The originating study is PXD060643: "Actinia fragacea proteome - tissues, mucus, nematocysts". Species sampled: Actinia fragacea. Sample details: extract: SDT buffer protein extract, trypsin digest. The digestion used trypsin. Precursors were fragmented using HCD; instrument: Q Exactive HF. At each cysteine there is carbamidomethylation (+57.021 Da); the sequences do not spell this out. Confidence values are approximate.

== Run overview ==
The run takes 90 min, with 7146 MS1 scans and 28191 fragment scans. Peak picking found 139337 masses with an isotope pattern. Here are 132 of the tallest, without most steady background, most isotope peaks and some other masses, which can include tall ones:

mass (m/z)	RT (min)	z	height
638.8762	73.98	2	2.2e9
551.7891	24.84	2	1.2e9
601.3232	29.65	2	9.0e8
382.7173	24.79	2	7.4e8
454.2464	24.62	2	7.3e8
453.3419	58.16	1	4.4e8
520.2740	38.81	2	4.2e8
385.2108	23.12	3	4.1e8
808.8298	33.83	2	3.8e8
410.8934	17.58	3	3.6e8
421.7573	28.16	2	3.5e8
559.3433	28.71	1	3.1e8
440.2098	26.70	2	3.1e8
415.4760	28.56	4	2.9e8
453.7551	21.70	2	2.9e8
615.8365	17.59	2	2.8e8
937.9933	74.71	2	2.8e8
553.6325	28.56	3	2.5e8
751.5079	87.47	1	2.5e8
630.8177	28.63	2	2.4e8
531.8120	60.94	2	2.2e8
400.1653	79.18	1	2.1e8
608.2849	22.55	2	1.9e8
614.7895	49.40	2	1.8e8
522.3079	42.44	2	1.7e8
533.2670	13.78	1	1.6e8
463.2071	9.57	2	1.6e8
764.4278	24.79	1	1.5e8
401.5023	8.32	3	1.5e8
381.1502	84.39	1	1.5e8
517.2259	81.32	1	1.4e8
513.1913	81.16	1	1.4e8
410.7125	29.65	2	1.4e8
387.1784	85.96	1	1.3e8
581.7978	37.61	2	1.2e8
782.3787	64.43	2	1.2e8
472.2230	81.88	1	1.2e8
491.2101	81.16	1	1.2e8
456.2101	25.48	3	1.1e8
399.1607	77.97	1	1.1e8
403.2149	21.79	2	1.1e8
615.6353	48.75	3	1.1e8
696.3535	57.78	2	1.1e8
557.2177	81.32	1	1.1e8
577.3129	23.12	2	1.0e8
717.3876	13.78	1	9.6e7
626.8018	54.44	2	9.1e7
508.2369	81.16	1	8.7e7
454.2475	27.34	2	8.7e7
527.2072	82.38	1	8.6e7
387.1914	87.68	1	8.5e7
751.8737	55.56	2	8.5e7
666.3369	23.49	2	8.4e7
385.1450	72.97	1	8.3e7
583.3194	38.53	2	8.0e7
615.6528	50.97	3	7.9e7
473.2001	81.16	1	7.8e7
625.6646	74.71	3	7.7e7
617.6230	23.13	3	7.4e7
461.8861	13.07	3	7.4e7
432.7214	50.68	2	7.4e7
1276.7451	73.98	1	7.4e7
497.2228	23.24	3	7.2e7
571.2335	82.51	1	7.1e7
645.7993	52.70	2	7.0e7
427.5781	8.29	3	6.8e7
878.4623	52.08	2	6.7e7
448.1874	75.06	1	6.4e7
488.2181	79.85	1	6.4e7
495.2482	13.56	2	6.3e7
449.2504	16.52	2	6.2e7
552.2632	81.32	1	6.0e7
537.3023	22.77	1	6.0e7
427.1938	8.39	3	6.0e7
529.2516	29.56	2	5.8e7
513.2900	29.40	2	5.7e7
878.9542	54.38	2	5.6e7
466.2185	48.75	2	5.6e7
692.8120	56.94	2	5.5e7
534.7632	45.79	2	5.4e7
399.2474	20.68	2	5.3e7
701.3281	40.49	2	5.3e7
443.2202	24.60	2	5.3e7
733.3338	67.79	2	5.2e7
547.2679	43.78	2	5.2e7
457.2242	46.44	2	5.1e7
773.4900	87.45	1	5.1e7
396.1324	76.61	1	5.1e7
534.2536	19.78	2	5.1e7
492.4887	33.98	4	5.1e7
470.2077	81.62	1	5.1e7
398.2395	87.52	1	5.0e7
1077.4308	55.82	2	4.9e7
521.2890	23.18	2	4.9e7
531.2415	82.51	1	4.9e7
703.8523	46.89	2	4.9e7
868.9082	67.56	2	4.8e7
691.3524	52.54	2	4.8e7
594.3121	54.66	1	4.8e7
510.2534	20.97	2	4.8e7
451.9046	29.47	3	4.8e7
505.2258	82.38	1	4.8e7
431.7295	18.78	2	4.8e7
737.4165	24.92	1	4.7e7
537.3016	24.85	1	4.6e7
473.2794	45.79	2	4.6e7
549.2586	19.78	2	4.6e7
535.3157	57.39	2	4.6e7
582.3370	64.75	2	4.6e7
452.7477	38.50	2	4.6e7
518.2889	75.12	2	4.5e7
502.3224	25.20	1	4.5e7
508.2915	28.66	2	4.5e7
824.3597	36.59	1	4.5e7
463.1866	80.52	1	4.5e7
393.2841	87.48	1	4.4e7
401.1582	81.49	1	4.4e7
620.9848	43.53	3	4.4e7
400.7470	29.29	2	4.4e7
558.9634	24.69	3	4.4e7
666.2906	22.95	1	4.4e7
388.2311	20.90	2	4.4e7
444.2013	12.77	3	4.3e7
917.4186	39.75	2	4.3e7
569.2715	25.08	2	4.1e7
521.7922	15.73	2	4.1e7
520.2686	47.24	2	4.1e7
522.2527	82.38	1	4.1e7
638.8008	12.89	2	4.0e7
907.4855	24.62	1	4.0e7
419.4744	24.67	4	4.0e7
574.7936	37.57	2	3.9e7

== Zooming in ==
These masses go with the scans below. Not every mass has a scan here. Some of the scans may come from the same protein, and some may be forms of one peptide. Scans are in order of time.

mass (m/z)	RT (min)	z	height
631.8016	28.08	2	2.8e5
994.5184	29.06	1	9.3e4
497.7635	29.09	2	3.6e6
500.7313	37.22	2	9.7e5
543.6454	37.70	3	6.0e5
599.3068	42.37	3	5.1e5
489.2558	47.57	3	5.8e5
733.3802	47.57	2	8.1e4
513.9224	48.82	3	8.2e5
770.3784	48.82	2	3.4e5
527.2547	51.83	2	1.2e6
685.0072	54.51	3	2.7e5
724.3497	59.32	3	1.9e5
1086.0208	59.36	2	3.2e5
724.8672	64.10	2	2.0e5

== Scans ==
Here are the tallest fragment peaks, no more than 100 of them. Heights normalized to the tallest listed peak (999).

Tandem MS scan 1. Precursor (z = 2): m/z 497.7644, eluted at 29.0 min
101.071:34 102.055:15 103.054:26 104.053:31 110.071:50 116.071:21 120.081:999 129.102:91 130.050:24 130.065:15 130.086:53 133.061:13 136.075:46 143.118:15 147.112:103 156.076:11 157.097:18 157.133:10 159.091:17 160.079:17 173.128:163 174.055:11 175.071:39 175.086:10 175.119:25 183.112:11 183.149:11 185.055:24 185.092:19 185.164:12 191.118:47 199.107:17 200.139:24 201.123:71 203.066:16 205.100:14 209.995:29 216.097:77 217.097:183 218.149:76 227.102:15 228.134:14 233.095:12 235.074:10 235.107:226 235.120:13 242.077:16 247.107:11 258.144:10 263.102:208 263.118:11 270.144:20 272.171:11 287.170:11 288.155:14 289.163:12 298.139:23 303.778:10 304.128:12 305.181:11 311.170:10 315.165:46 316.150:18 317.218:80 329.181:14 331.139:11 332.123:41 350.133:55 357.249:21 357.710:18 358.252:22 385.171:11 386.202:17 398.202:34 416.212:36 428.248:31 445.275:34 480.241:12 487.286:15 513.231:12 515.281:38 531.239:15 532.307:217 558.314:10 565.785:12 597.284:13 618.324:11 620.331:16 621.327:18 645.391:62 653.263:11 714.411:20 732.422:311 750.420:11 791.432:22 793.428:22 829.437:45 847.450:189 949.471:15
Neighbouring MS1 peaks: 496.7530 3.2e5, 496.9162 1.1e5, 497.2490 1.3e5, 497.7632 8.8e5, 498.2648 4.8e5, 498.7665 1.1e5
Match: FDSLSQVAK
How sure: 0.99
Source protein: Uncharacterized protein LOC116290550 (LOC116290550, A0A6P8HLB7, Actinia tenebrosa)
Explained peaks: y1 147.11, y2 218.15, y3 317.22, y4 445.28, y5 532.31, y6 645.39, y7 732.42, y8 847.45, b2 263.10, b3 350.13, y1-H2O 129.10, y1-NH3 130.09, y2-H2O 200.14, y2-NH3 201.12, y4-NH3 428.25, y5-NH3 515.28, y5-NH3^2+ 258.14, y7-H2O 714.41, y7-H2O^2+ 357.71, y8-H2O 829.44, b3-H2O 332.12, a2 235.11, int. DS-CO 175.07, int. DS-H2O 185.06, int. DS 203.07, int. SQ 216.10, int. QV 228.13, int. SLS-H2O 270.14, int. SLS 288.16, int. DSL-H2O 298.14, int. LSQ-H2O 311.17, int. SQV 315.17, int. DSL 316.15, int. LSQ 329.18, int. SQVA 386.20, int. SLSQ 416.21, imm. Q 101.07, imm. F 120.08

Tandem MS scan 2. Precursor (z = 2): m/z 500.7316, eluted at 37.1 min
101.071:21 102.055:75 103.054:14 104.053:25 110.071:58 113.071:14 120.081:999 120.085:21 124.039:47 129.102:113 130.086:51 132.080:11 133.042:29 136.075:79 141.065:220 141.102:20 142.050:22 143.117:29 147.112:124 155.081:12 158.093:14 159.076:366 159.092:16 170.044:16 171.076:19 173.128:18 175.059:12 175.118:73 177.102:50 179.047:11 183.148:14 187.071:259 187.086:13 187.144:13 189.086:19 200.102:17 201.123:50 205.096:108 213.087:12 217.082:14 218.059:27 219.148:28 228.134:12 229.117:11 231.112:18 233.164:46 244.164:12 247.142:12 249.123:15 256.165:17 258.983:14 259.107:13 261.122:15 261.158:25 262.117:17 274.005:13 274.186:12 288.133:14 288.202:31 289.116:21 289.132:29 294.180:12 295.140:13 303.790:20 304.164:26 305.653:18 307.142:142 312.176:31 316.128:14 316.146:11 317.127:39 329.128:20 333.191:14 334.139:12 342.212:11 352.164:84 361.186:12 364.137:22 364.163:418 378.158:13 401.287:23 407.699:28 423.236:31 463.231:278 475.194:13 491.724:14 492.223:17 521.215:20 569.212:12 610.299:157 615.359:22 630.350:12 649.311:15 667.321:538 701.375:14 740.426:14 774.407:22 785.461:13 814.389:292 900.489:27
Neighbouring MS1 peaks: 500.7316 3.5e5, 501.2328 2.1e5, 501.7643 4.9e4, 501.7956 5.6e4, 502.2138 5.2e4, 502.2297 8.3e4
Match: GEFGFVGCK
How sure: 0.99
Source protein: Fascin (LOC116297236, A0A6P8I187, Actinia tenebrosa)
Explained peaks: y1 147.11, y2 307.14, y3 364.16, y4 463.23, y5 610.30, y5^2+ 305.65, y6 667.32, y7 814.39, y7^2+ 407.70, b2 187.07, b3 334.14, y1-H2O 129.10, y1-NH3 130.09, y2-H2O 289.13, b3-H2O 316.13, a2 159.08, prec-H2O^2+ 491.72, int. FG-CO 177.10, int. FG 205.10, int. GC 218.06, int. FV-CO 219.15, int. FV 247.14, int. GFV 304.16, int. VGC 317.13, int. FGF 352.16, int. GFVG 361.19, imm. E 102.06, imm. F 120.08, imm. C(cam) 133.04, prec-H2O^2+ M+1 492.22

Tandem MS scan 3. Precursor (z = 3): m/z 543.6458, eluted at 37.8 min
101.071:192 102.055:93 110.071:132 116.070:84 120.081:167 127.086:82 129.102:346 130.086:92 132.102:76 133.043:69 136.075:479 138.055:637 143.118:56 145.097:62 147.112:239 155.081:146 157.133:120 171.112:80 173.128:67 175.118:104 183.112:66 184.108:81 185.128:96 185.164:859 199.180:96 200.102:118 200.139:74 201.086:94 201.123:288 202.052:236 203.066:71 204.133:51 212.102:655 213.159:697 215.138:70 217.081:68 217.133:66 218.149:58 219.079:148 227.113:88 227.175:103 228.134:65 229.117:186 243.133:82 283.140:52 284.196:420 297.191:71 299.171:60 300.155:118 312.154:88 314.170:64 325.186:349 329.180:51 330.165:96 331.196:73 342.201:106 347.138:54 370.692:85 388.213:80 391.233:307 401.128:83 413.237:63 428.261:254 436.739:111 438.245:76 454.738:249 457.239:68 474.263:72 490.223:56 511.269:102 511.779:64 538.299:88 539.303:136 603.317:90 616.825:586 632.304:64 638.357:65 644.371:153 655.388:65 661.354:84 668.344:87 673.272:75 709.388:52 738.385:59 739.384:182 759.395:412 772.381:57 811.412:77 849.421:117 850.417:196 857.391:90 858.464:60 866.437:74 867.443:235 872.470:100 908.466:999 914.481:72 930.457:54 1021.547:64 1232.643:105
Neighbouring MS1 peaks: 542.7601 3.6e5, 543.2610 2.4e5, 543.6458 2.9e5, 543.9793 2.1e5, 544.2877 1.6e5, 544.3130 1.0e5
Match: LVALPNLPAHQQTAR
How sure: 0.99
Source protein: Uncharacterized protein LOC116300823 (LOC116300823, A0A6P8IFX5, Actinia tenebrosa)
Explained peaks: y1 175.12, y5 603.32, y6^2+ 370.69, y7 811.41, y8 908.47, y8^2+ 454.74, y9 1021.55, y11 1232.64, y11^2+ 616.83, b2 213.16, b3 284.20, a2 185.16, int. LPN 325.19, imm. Q 101.07, imm. H 110.07
Probable second peptide in the scan: AM[+15.9949]QAEFPFK, charge 2, m/z 542.76; its peaks: y1 147.11, b2 219.08, b3 347.14, y3 391.23, y4 538.30, y7 866.44

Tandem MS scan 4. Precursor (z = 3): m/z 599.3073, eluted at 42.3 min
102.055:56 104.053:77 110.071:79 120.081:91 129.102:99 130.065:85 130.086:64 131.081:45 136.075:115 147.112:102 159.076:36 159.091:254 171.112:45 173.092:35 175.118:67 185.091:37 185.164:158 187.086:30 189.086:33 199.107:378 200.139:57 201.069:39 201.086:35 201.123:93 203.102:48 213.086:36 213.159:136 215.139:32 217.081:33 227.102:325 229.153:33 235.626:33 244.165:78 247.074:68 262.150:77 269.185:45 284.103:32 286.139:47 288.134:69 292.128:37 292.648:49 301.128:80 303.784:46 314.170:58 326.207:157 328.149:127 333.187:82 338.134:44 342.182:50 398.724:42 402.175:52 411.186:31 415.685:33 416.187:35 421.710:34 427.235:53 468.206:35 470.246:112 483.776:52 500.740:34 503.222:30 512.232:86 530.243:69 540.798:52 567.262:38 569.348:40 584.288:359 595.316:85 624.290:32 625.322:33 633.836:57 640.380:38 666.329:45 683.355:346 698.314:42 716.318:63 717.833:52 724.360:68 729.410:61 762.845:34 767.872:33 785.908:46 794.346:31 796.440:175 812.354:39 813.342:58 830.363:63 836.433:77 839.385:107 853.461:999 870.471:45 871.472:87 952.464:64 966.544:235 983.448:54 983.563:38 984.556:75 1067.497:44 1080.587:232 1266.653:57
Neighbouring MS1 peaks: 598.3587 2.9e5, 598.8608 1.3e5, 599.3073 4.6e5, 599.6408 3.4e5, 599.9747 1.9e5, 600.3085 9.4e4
Match: PETTTWNIGLVNHASR
How sure: 0.99
Source protein: Fascin (LOC116297236, A0A6P8I187, Actinia tenebrosa)
Explained peaks: y1 175.12, y2 262.15, y3 333.19, y4 470.25, y4^2+ 235.63, y5 584.29, y5^2+ 292.65, y6 683.36, y6^2+ 342.18, y7 796.44, y7^2+ 398.72, y8 853.46, y8^2+ 427.24, y9 966.54, y9^2+ 483.78, y10 1080.59, y10^2+ 540.80, y11^2+ 633.84, b2 227.10, b3 328.15, b5 530.24, b6 716.32, b7 830.36, y5-NH3 567.26, y6-NH3 666.33, y8-NH3 836.43, y11-NH3^2+ 625.32, b4-H2O 411.19, b5-H2O 512.23, b6-H2O 698.31, b7-H2O 812.35, b7-NH3 813.34, b9-NH3 983.45, a2 199.11, int. AS-CO 131.08, int. AS 159.08, int. IG 171.11, int. TT-H2O 185.09, int. LV-CO 185.16, int. TT 203.10, int. LV 213.16, int. TW 288.13, int. WN 301.13, int. TWN 402.18, int. TTWN 503.22, imm. E 102.06, imm. H 110.07, imm. W 159.09

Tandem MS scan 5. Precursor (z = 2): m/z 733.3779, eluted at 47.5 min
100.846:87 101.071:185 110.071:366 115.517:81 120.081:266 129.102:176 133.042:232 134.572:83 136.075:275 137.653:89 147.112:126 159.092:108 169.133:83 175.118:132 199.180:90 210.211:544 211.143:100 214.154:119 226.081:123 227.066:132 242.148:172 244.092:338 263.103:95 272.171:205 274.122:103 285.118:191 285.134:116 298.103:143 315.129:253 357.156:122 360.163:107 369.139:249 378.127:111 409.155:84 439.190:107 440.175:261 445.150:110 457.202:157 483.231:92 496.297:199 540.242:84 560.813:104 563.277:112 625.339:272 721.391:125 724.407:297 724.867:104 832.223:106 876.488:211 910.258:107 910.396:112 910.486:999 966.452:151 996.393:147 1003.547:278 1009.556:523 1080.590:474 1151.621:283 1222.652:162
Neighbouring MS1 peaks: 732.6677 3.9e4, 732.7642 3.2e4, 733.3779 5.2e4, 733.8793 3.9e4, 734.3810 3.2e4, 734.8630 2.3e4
Match: QDAAAVWVEHIAR
How sure: 0.99
Source protein: Uncharacterized protein LOC116293127 (LOC116293127, A0A6P8HN24, Actinia tenebrosa)
Explained peaks: y1 175.12, y4 496.30, y5 625.34, y6 724.41, y7 910.49, y8 1009.56, y9 1080.59, y10 1151.62, b2 244.09, b3 315.13, b5 457.20, b2-H2O 226.08, b2-NH3 227.07, b3-NH3 298.10, b4-NH3 369.14, b5-H2O 439.19, b5-NH3 440.18, a1 101.07, prec-NH3^2+ 724.87, int. AAV 242.15, imm. H 110.07, imm. W 159.09

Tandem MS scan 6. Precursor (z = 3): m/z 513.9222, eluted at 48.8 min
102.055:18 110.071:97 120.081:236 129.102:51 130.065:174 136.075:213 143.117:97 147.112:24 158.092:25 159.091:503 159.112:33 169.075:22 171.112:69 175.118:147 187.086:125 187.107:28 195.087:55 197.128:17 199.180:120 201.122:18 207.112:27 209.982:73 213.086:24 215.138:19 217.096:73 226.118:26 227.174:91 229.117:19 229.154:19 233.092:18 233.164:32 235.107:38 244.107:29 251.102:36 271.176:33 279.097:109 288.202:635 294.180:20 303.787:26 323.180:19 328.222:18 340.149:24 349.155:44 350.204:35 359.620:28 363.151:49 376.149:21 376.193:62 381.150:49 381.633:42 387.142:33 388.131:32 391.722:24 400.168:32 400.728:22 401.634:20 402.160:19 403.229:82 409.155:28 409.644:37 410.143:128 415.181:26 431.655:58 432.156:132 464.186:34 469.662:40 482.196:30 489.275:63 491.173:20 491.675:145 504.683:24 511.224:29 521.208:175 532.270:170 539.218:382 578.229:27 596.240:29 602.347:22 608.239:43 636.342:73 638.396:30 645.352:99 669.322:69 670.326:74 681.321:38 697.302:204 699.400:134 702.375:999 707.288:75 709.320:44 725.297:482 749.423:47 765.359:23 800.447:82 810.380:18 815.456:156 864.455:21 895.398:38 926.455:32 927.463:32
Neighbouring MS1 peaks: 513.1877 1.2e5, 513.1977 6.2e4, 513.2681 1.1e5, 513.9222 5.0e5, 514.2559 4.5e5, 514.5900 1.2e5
Match: HGGETGWIGLQ[+0.9840]DLR
How sure: 0.99
Source protein: Uncharacterized protein LOC116293127 (LOC116293127, A0A6P8HN24, Actinia tenebrosa)
Explained peaks: y1 175.12, y2 288.20, y3 403.23, y4 532.27, y5 645.35, y5^2+ 323.18, y6 702.38, y7 815.46, b2 195.09, b4 381.15, b5 482.20, b6 539.22, b7 725.30, b7^2+ 363.15, b9 895.40, y1-NH3 158.09, y2-NH3 271.18, b5-H2O 464.19, b6-H2O 521.21, b7-H2O 707.29, a6 511.22, a7 697.30, int. IG-CO 143.12, int. IG 171.11, int. DL-CO 201.12, int. DL 229.12, int. GW 244.11, int. GLQ[+0.9840]D 415.18, imm. E 102.06, imm. H 110.07, imm. W 159.09

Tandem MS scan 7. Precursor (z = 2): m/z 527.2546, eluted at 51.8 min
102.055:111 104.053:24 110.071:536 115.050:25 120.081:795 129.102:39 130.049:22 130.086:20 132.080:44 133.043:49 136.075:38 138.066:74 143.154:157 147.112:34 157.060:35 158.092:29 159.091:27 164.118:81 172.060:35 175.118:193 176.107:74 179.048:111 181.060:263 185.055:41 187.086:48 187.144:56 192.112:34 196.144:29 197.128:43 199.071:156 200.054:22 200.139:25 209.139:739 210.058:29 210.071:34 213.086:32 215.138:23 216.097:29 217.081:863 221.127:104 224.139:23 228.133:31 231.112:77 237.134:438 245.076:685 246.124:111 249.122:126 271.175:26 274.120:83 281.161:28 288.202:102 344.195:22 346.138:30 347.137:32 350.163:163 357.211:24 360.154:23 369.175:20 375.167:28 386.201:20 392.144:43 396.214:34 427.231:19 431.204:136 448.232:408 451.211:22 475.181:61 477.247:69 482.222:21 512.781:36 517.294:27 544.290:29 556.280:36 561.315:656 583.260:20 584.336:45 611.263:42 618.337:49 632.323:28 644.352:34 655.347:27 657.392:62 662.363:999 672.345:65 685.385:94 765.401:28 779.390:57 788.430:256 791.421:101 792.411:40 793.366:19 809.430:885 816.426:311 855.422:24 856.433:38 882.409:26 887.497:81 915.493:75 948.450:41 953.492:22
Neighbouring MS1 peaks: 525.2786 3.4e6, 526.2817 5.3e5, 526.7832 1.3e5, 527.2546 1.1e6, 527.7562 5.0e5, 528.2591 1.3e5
Match: DEFTICLR
How sure: 0.99
Source protein: Uncharacterized protein LOC116293127 (LOC116293127, A0A6P8HN24, Actinia tenebrosa)
Explained peaks: y1 175.12, y2 288.20, y3 448.23, y4 561.32, y4^2+ 281.16, y5 662.36, y6 809.43, b2 245.08, b3 392.14, y1-NH3 158.09, y2-NH3 271.18, y3-NH3 431.20, y4-NH3 544.29, y5-H2O 644.35, y6-H2O 791.42, y6-NH3 792.41, y6-H2O^2+ 396.21, b4-H2O 475.18, a2 217.08, int. TI-CO 187.14, int. TI-H2O 197.13, int. TI 215.14, int. FT-CO 221.13, int. FT-H2O 231.11, int. IC-CO 246.12, int. FT 249.12, int. IC 274.12, int. TIC 375.17, imm. E 102.06, imm. F 120.08, imm. C(cam) 133.04

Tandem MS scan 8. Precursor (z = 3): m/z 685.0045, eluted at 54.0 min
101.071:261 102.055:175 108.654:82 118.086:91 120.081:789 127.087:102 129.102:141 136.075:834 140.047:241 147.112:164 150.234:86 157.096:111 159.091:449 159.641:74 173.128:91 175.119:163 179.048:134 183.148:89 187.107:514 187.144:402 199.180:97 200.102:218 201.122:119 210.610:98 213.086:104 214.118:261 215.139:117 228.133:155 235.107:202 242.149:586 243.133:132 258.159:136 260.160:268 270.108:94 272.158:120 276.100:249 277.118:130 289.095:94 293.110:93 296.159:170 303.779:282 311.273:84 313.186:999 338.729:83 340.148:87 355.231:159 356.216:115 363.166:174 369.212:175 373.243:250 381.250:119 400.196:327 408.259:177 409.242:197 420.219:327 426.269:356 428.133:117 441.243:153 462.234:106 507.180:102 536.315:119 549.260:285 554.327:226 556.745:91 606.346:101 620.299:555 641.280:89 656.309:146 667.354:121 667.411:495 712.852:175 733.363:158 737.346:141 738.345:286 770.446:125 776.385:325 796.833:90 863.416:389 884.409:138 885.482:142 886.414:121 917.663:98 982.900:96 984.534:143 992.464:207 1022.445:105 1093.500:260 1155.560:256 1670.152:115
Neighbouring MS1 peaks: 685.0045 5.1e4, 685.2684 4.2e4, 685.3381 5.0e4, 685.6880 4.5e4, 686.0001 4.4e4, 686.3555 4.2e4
Match: VNWVAYQVTESGVAEGSTR
How sure: 0.99
Source protein: Uncharacterized protein LOC116293127 (LOC116293127, A0A6P8HN24, Actinia tenebrosa)
Explained peaks: y1 175.12, y4 420.22, y4^2+ 210.61, y5 549.26, y6 620.30, y8 776.39, y9 863.42, y10 992.46, y11 1093.50, b2 214.12, b3 400.20, b6 733.36, y2-H2O 258.16, int. GVA 228.13, int. AYQ 363.17, int. VAYQ 462.23, imm. Q 101.07, imm. E 102.06, imm. Y 136.08, imm. W 159.09

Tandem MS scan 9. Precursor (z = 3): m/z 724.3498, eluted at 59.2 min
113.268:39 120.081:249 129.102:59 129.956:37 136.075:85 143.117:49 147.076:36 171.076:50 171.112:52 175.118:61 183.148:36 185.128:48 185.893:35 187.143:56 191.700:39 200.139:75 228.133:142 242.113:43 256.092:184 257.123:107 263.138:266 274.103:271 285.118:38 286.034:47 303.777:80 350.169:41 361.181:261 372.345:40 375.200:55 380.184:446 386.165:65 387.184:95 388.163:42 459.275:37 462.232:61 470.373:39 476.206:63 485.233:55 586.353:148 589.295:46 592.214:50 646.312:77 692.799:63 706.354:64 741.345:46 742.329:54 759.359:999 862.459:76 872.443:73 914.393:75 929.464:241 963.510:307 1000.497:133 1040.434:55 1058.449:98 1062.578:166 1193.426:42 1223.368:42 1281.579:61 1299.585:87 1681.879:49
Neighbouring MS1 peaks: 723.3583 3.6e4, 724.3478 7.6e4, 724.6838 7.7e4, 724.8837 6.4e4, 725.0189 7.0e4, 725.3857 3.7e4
Match: GSPGAVGEMGASGLAGLP[+15.9949]GIDGER
How sure: 0.90
Source protein: Collagen alpha chain-like (LOC116301179, A0A6P8IHH8, Actinia tenebrosa)
Explained peaks: y1 175.12, y3 361.18, y4 476.21, y5 589.30, y6 646.31, y7 759.36, y7^2+ 380.18, y8 872.44, y9 929.46, y10 1000.50, b3 242.11, b11 914.39, b13 1058.45, b16 1299.59, y7-H2O 741.35, y7-NH3 742.33, b13-H2O 1040.43, b16-H2O 1281.58, int. AV-CO 143.12, int. P[+15.9949]G 171.08, int. AV 171.11, int. LA 185.13, int. GAV 228.13

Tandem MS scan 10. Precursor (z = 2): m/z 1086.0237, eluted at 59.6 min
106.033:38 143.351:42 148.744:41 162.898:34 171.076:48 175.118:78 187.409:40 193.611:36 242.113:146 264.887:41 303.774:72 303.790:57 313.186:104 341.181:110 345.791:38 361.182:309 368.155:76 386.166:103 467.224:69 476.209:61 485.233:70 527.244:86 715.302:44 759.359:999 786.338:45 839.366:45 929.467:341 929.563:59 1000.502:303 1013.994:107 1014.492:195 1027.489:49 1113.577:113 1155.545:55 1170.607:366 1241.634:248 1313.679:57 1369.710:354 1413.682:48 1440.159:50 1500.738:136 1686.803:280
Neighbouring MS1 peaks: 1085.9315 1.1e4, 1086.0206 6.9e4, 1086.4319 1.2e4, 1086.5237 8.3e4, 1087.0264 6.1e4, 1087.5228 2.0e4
Match: GSP[+15.9949]GAVGEMGASGLAGLPGIDGER
How sure: 0.35
Source protein: Collagen alpha chain-like (LOC116301179, A0A6P8IHH8, Actinia tenebrosa), if the peptide is right
Explained peaks: y1 175.12, y3 361.18, y4 476.21, y13 1241.63, y15 1369.71, y16 1500.74, y18 1686.80, y22^2+ 1013.99, b5 386.17, b6 485.23, b5-H2O 368.16, b6-H2O 467.22, int. P[+15.9949]GA 242.11, int. P[+15.9949]GAV 341.18, int. P[+15.9949]GAVGE 527.24, y22^2+ M+1 1014.49

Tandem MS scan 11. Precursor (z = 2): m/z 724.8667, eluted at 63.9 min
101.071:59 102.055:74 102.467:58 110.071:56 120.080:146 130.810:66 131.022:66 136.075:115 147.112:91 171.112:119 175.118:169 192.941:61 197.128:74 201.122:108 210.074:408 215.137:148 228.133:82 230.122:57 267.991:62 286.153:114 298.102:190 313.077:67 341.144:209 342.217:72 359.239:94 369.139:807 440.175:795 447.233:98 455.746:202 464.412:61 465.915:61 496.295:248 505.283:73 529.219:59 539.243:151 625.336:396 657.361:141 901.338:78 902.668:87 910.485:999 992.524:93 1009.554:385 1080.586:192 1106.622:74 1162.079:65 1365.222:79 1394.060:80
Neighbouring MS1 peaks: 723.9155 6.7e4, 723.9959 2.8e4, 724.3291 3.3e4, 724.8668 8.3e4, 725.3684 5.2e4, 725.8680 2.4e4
Against scan 5, the neutral mass is about 17.02 Da lighter. The peaks in common include that scan's y1, y4, y5, y7, y8 and y9. Moved by the same mass: scan 5's b3 to 298.10, b5 to 440.18.
Match: [-17.0265]-QDAAAVWVEHIAR
How sure: 0.99
Source protein: Uncharacterized protein LOC116293127 (LOC116293127, A0A6P8HN24, Actinia tenebrosa)
Explained peaks: y1 175.12, y3 359.24, y4 496.30, y5 625.34, y7 910.49, y7^2+ 455.75, y8 1009.55, y8^2+ 505.28, y9 1080.59, b3 298.10, b4 369.14, b5 440.18, b6 539.24, y7-NH3^2+ 447.23, y8-NH3 992.52, a4 341.14, int. AV 171.11, int. VW 286.15, imm. Q 101.07, imm. E 102.06, imm. H 110.07

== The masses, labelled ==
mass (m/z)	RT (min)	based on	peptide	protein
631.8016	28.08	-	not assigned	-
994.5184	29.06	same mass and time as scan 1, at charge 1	FDSLSQVAK	Uncharacterized protein LOC116290550 (A0A6P8HLB7)
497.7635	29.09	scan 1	FDSLSQVAK	Uncharacterized protein LOC116290550 (A0A6P8HLB7)
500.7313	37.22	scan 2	GEFGFVGCK	Fascin (A0A6P8I187)
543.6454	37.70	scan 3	LVALPNLPAHQQTAR	Uncharacterized protein LOC116300823 (A0A6P8IFX5)
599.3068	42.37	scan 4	PETTTWNIGLVNHASR	Fascin (A0A6P8I187)
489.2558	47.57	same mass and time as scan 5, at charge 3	QDAAAVWVEHIAR	Uncharacterized protein LOC116293127 (A0A6P8HN24)
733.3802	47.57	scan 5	QDAAAVWVEHIAR	Uncharacterized protein LOC116293127 (A0A6P8HN24)
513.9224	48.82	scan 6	HGGETGWIGLQ[+0.9840]DLR	Uncharacterized protein LOC116293127 (A0A6P8HN24)
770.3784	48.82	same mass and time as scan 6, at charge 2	HGGETGWIGLQ[+0.9840]DLR	Uncharacterized protein LOC116293127 (A0A6P8HN24)
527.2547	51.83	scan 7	DEFTICLR	Uncharacterized protein LOC116293127 (A0A6P8HN24)
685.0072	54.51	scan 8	VNWVAYQVTESGVAEGSTR	Uncharacterized protein LOC116293127 (A0A6P8HN24)
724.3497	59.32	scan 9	GSPGAVGEMGASGLAGLP[+15.9949]GIDGER	Collagen alpha chain-like (A0A6P8IHH8)
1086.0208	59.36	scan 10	GSP[+15.9949]GAVGEMGASGLAGLPGIDGER (only a guess)	Collagen alpha chain-like (A0A6P8IHH8), if the peptide is right
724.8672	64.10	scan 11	[-17.0265]-QDAAAVWVEHIAR	Uncharacterized protein LOC116293127 (A0A6P8HN24)

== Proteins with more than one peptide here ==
- Scans 2 and 4: 2 peptides of Fascin (LOC116297236, A0A6P8I187, Actinia tenebrosa). These scans cover residues 2-17 and 374-382 of its 479 residues.
- Scans 5, 6, 7, 8 and 11: 4 peptides of Uncharacterized protein LOC116293127 (LOC116293127, A0A6P8HN24, Actinia tenebrosa). These scans cover residues 100-118, 156-176 and 720-733 of its 1161 residues.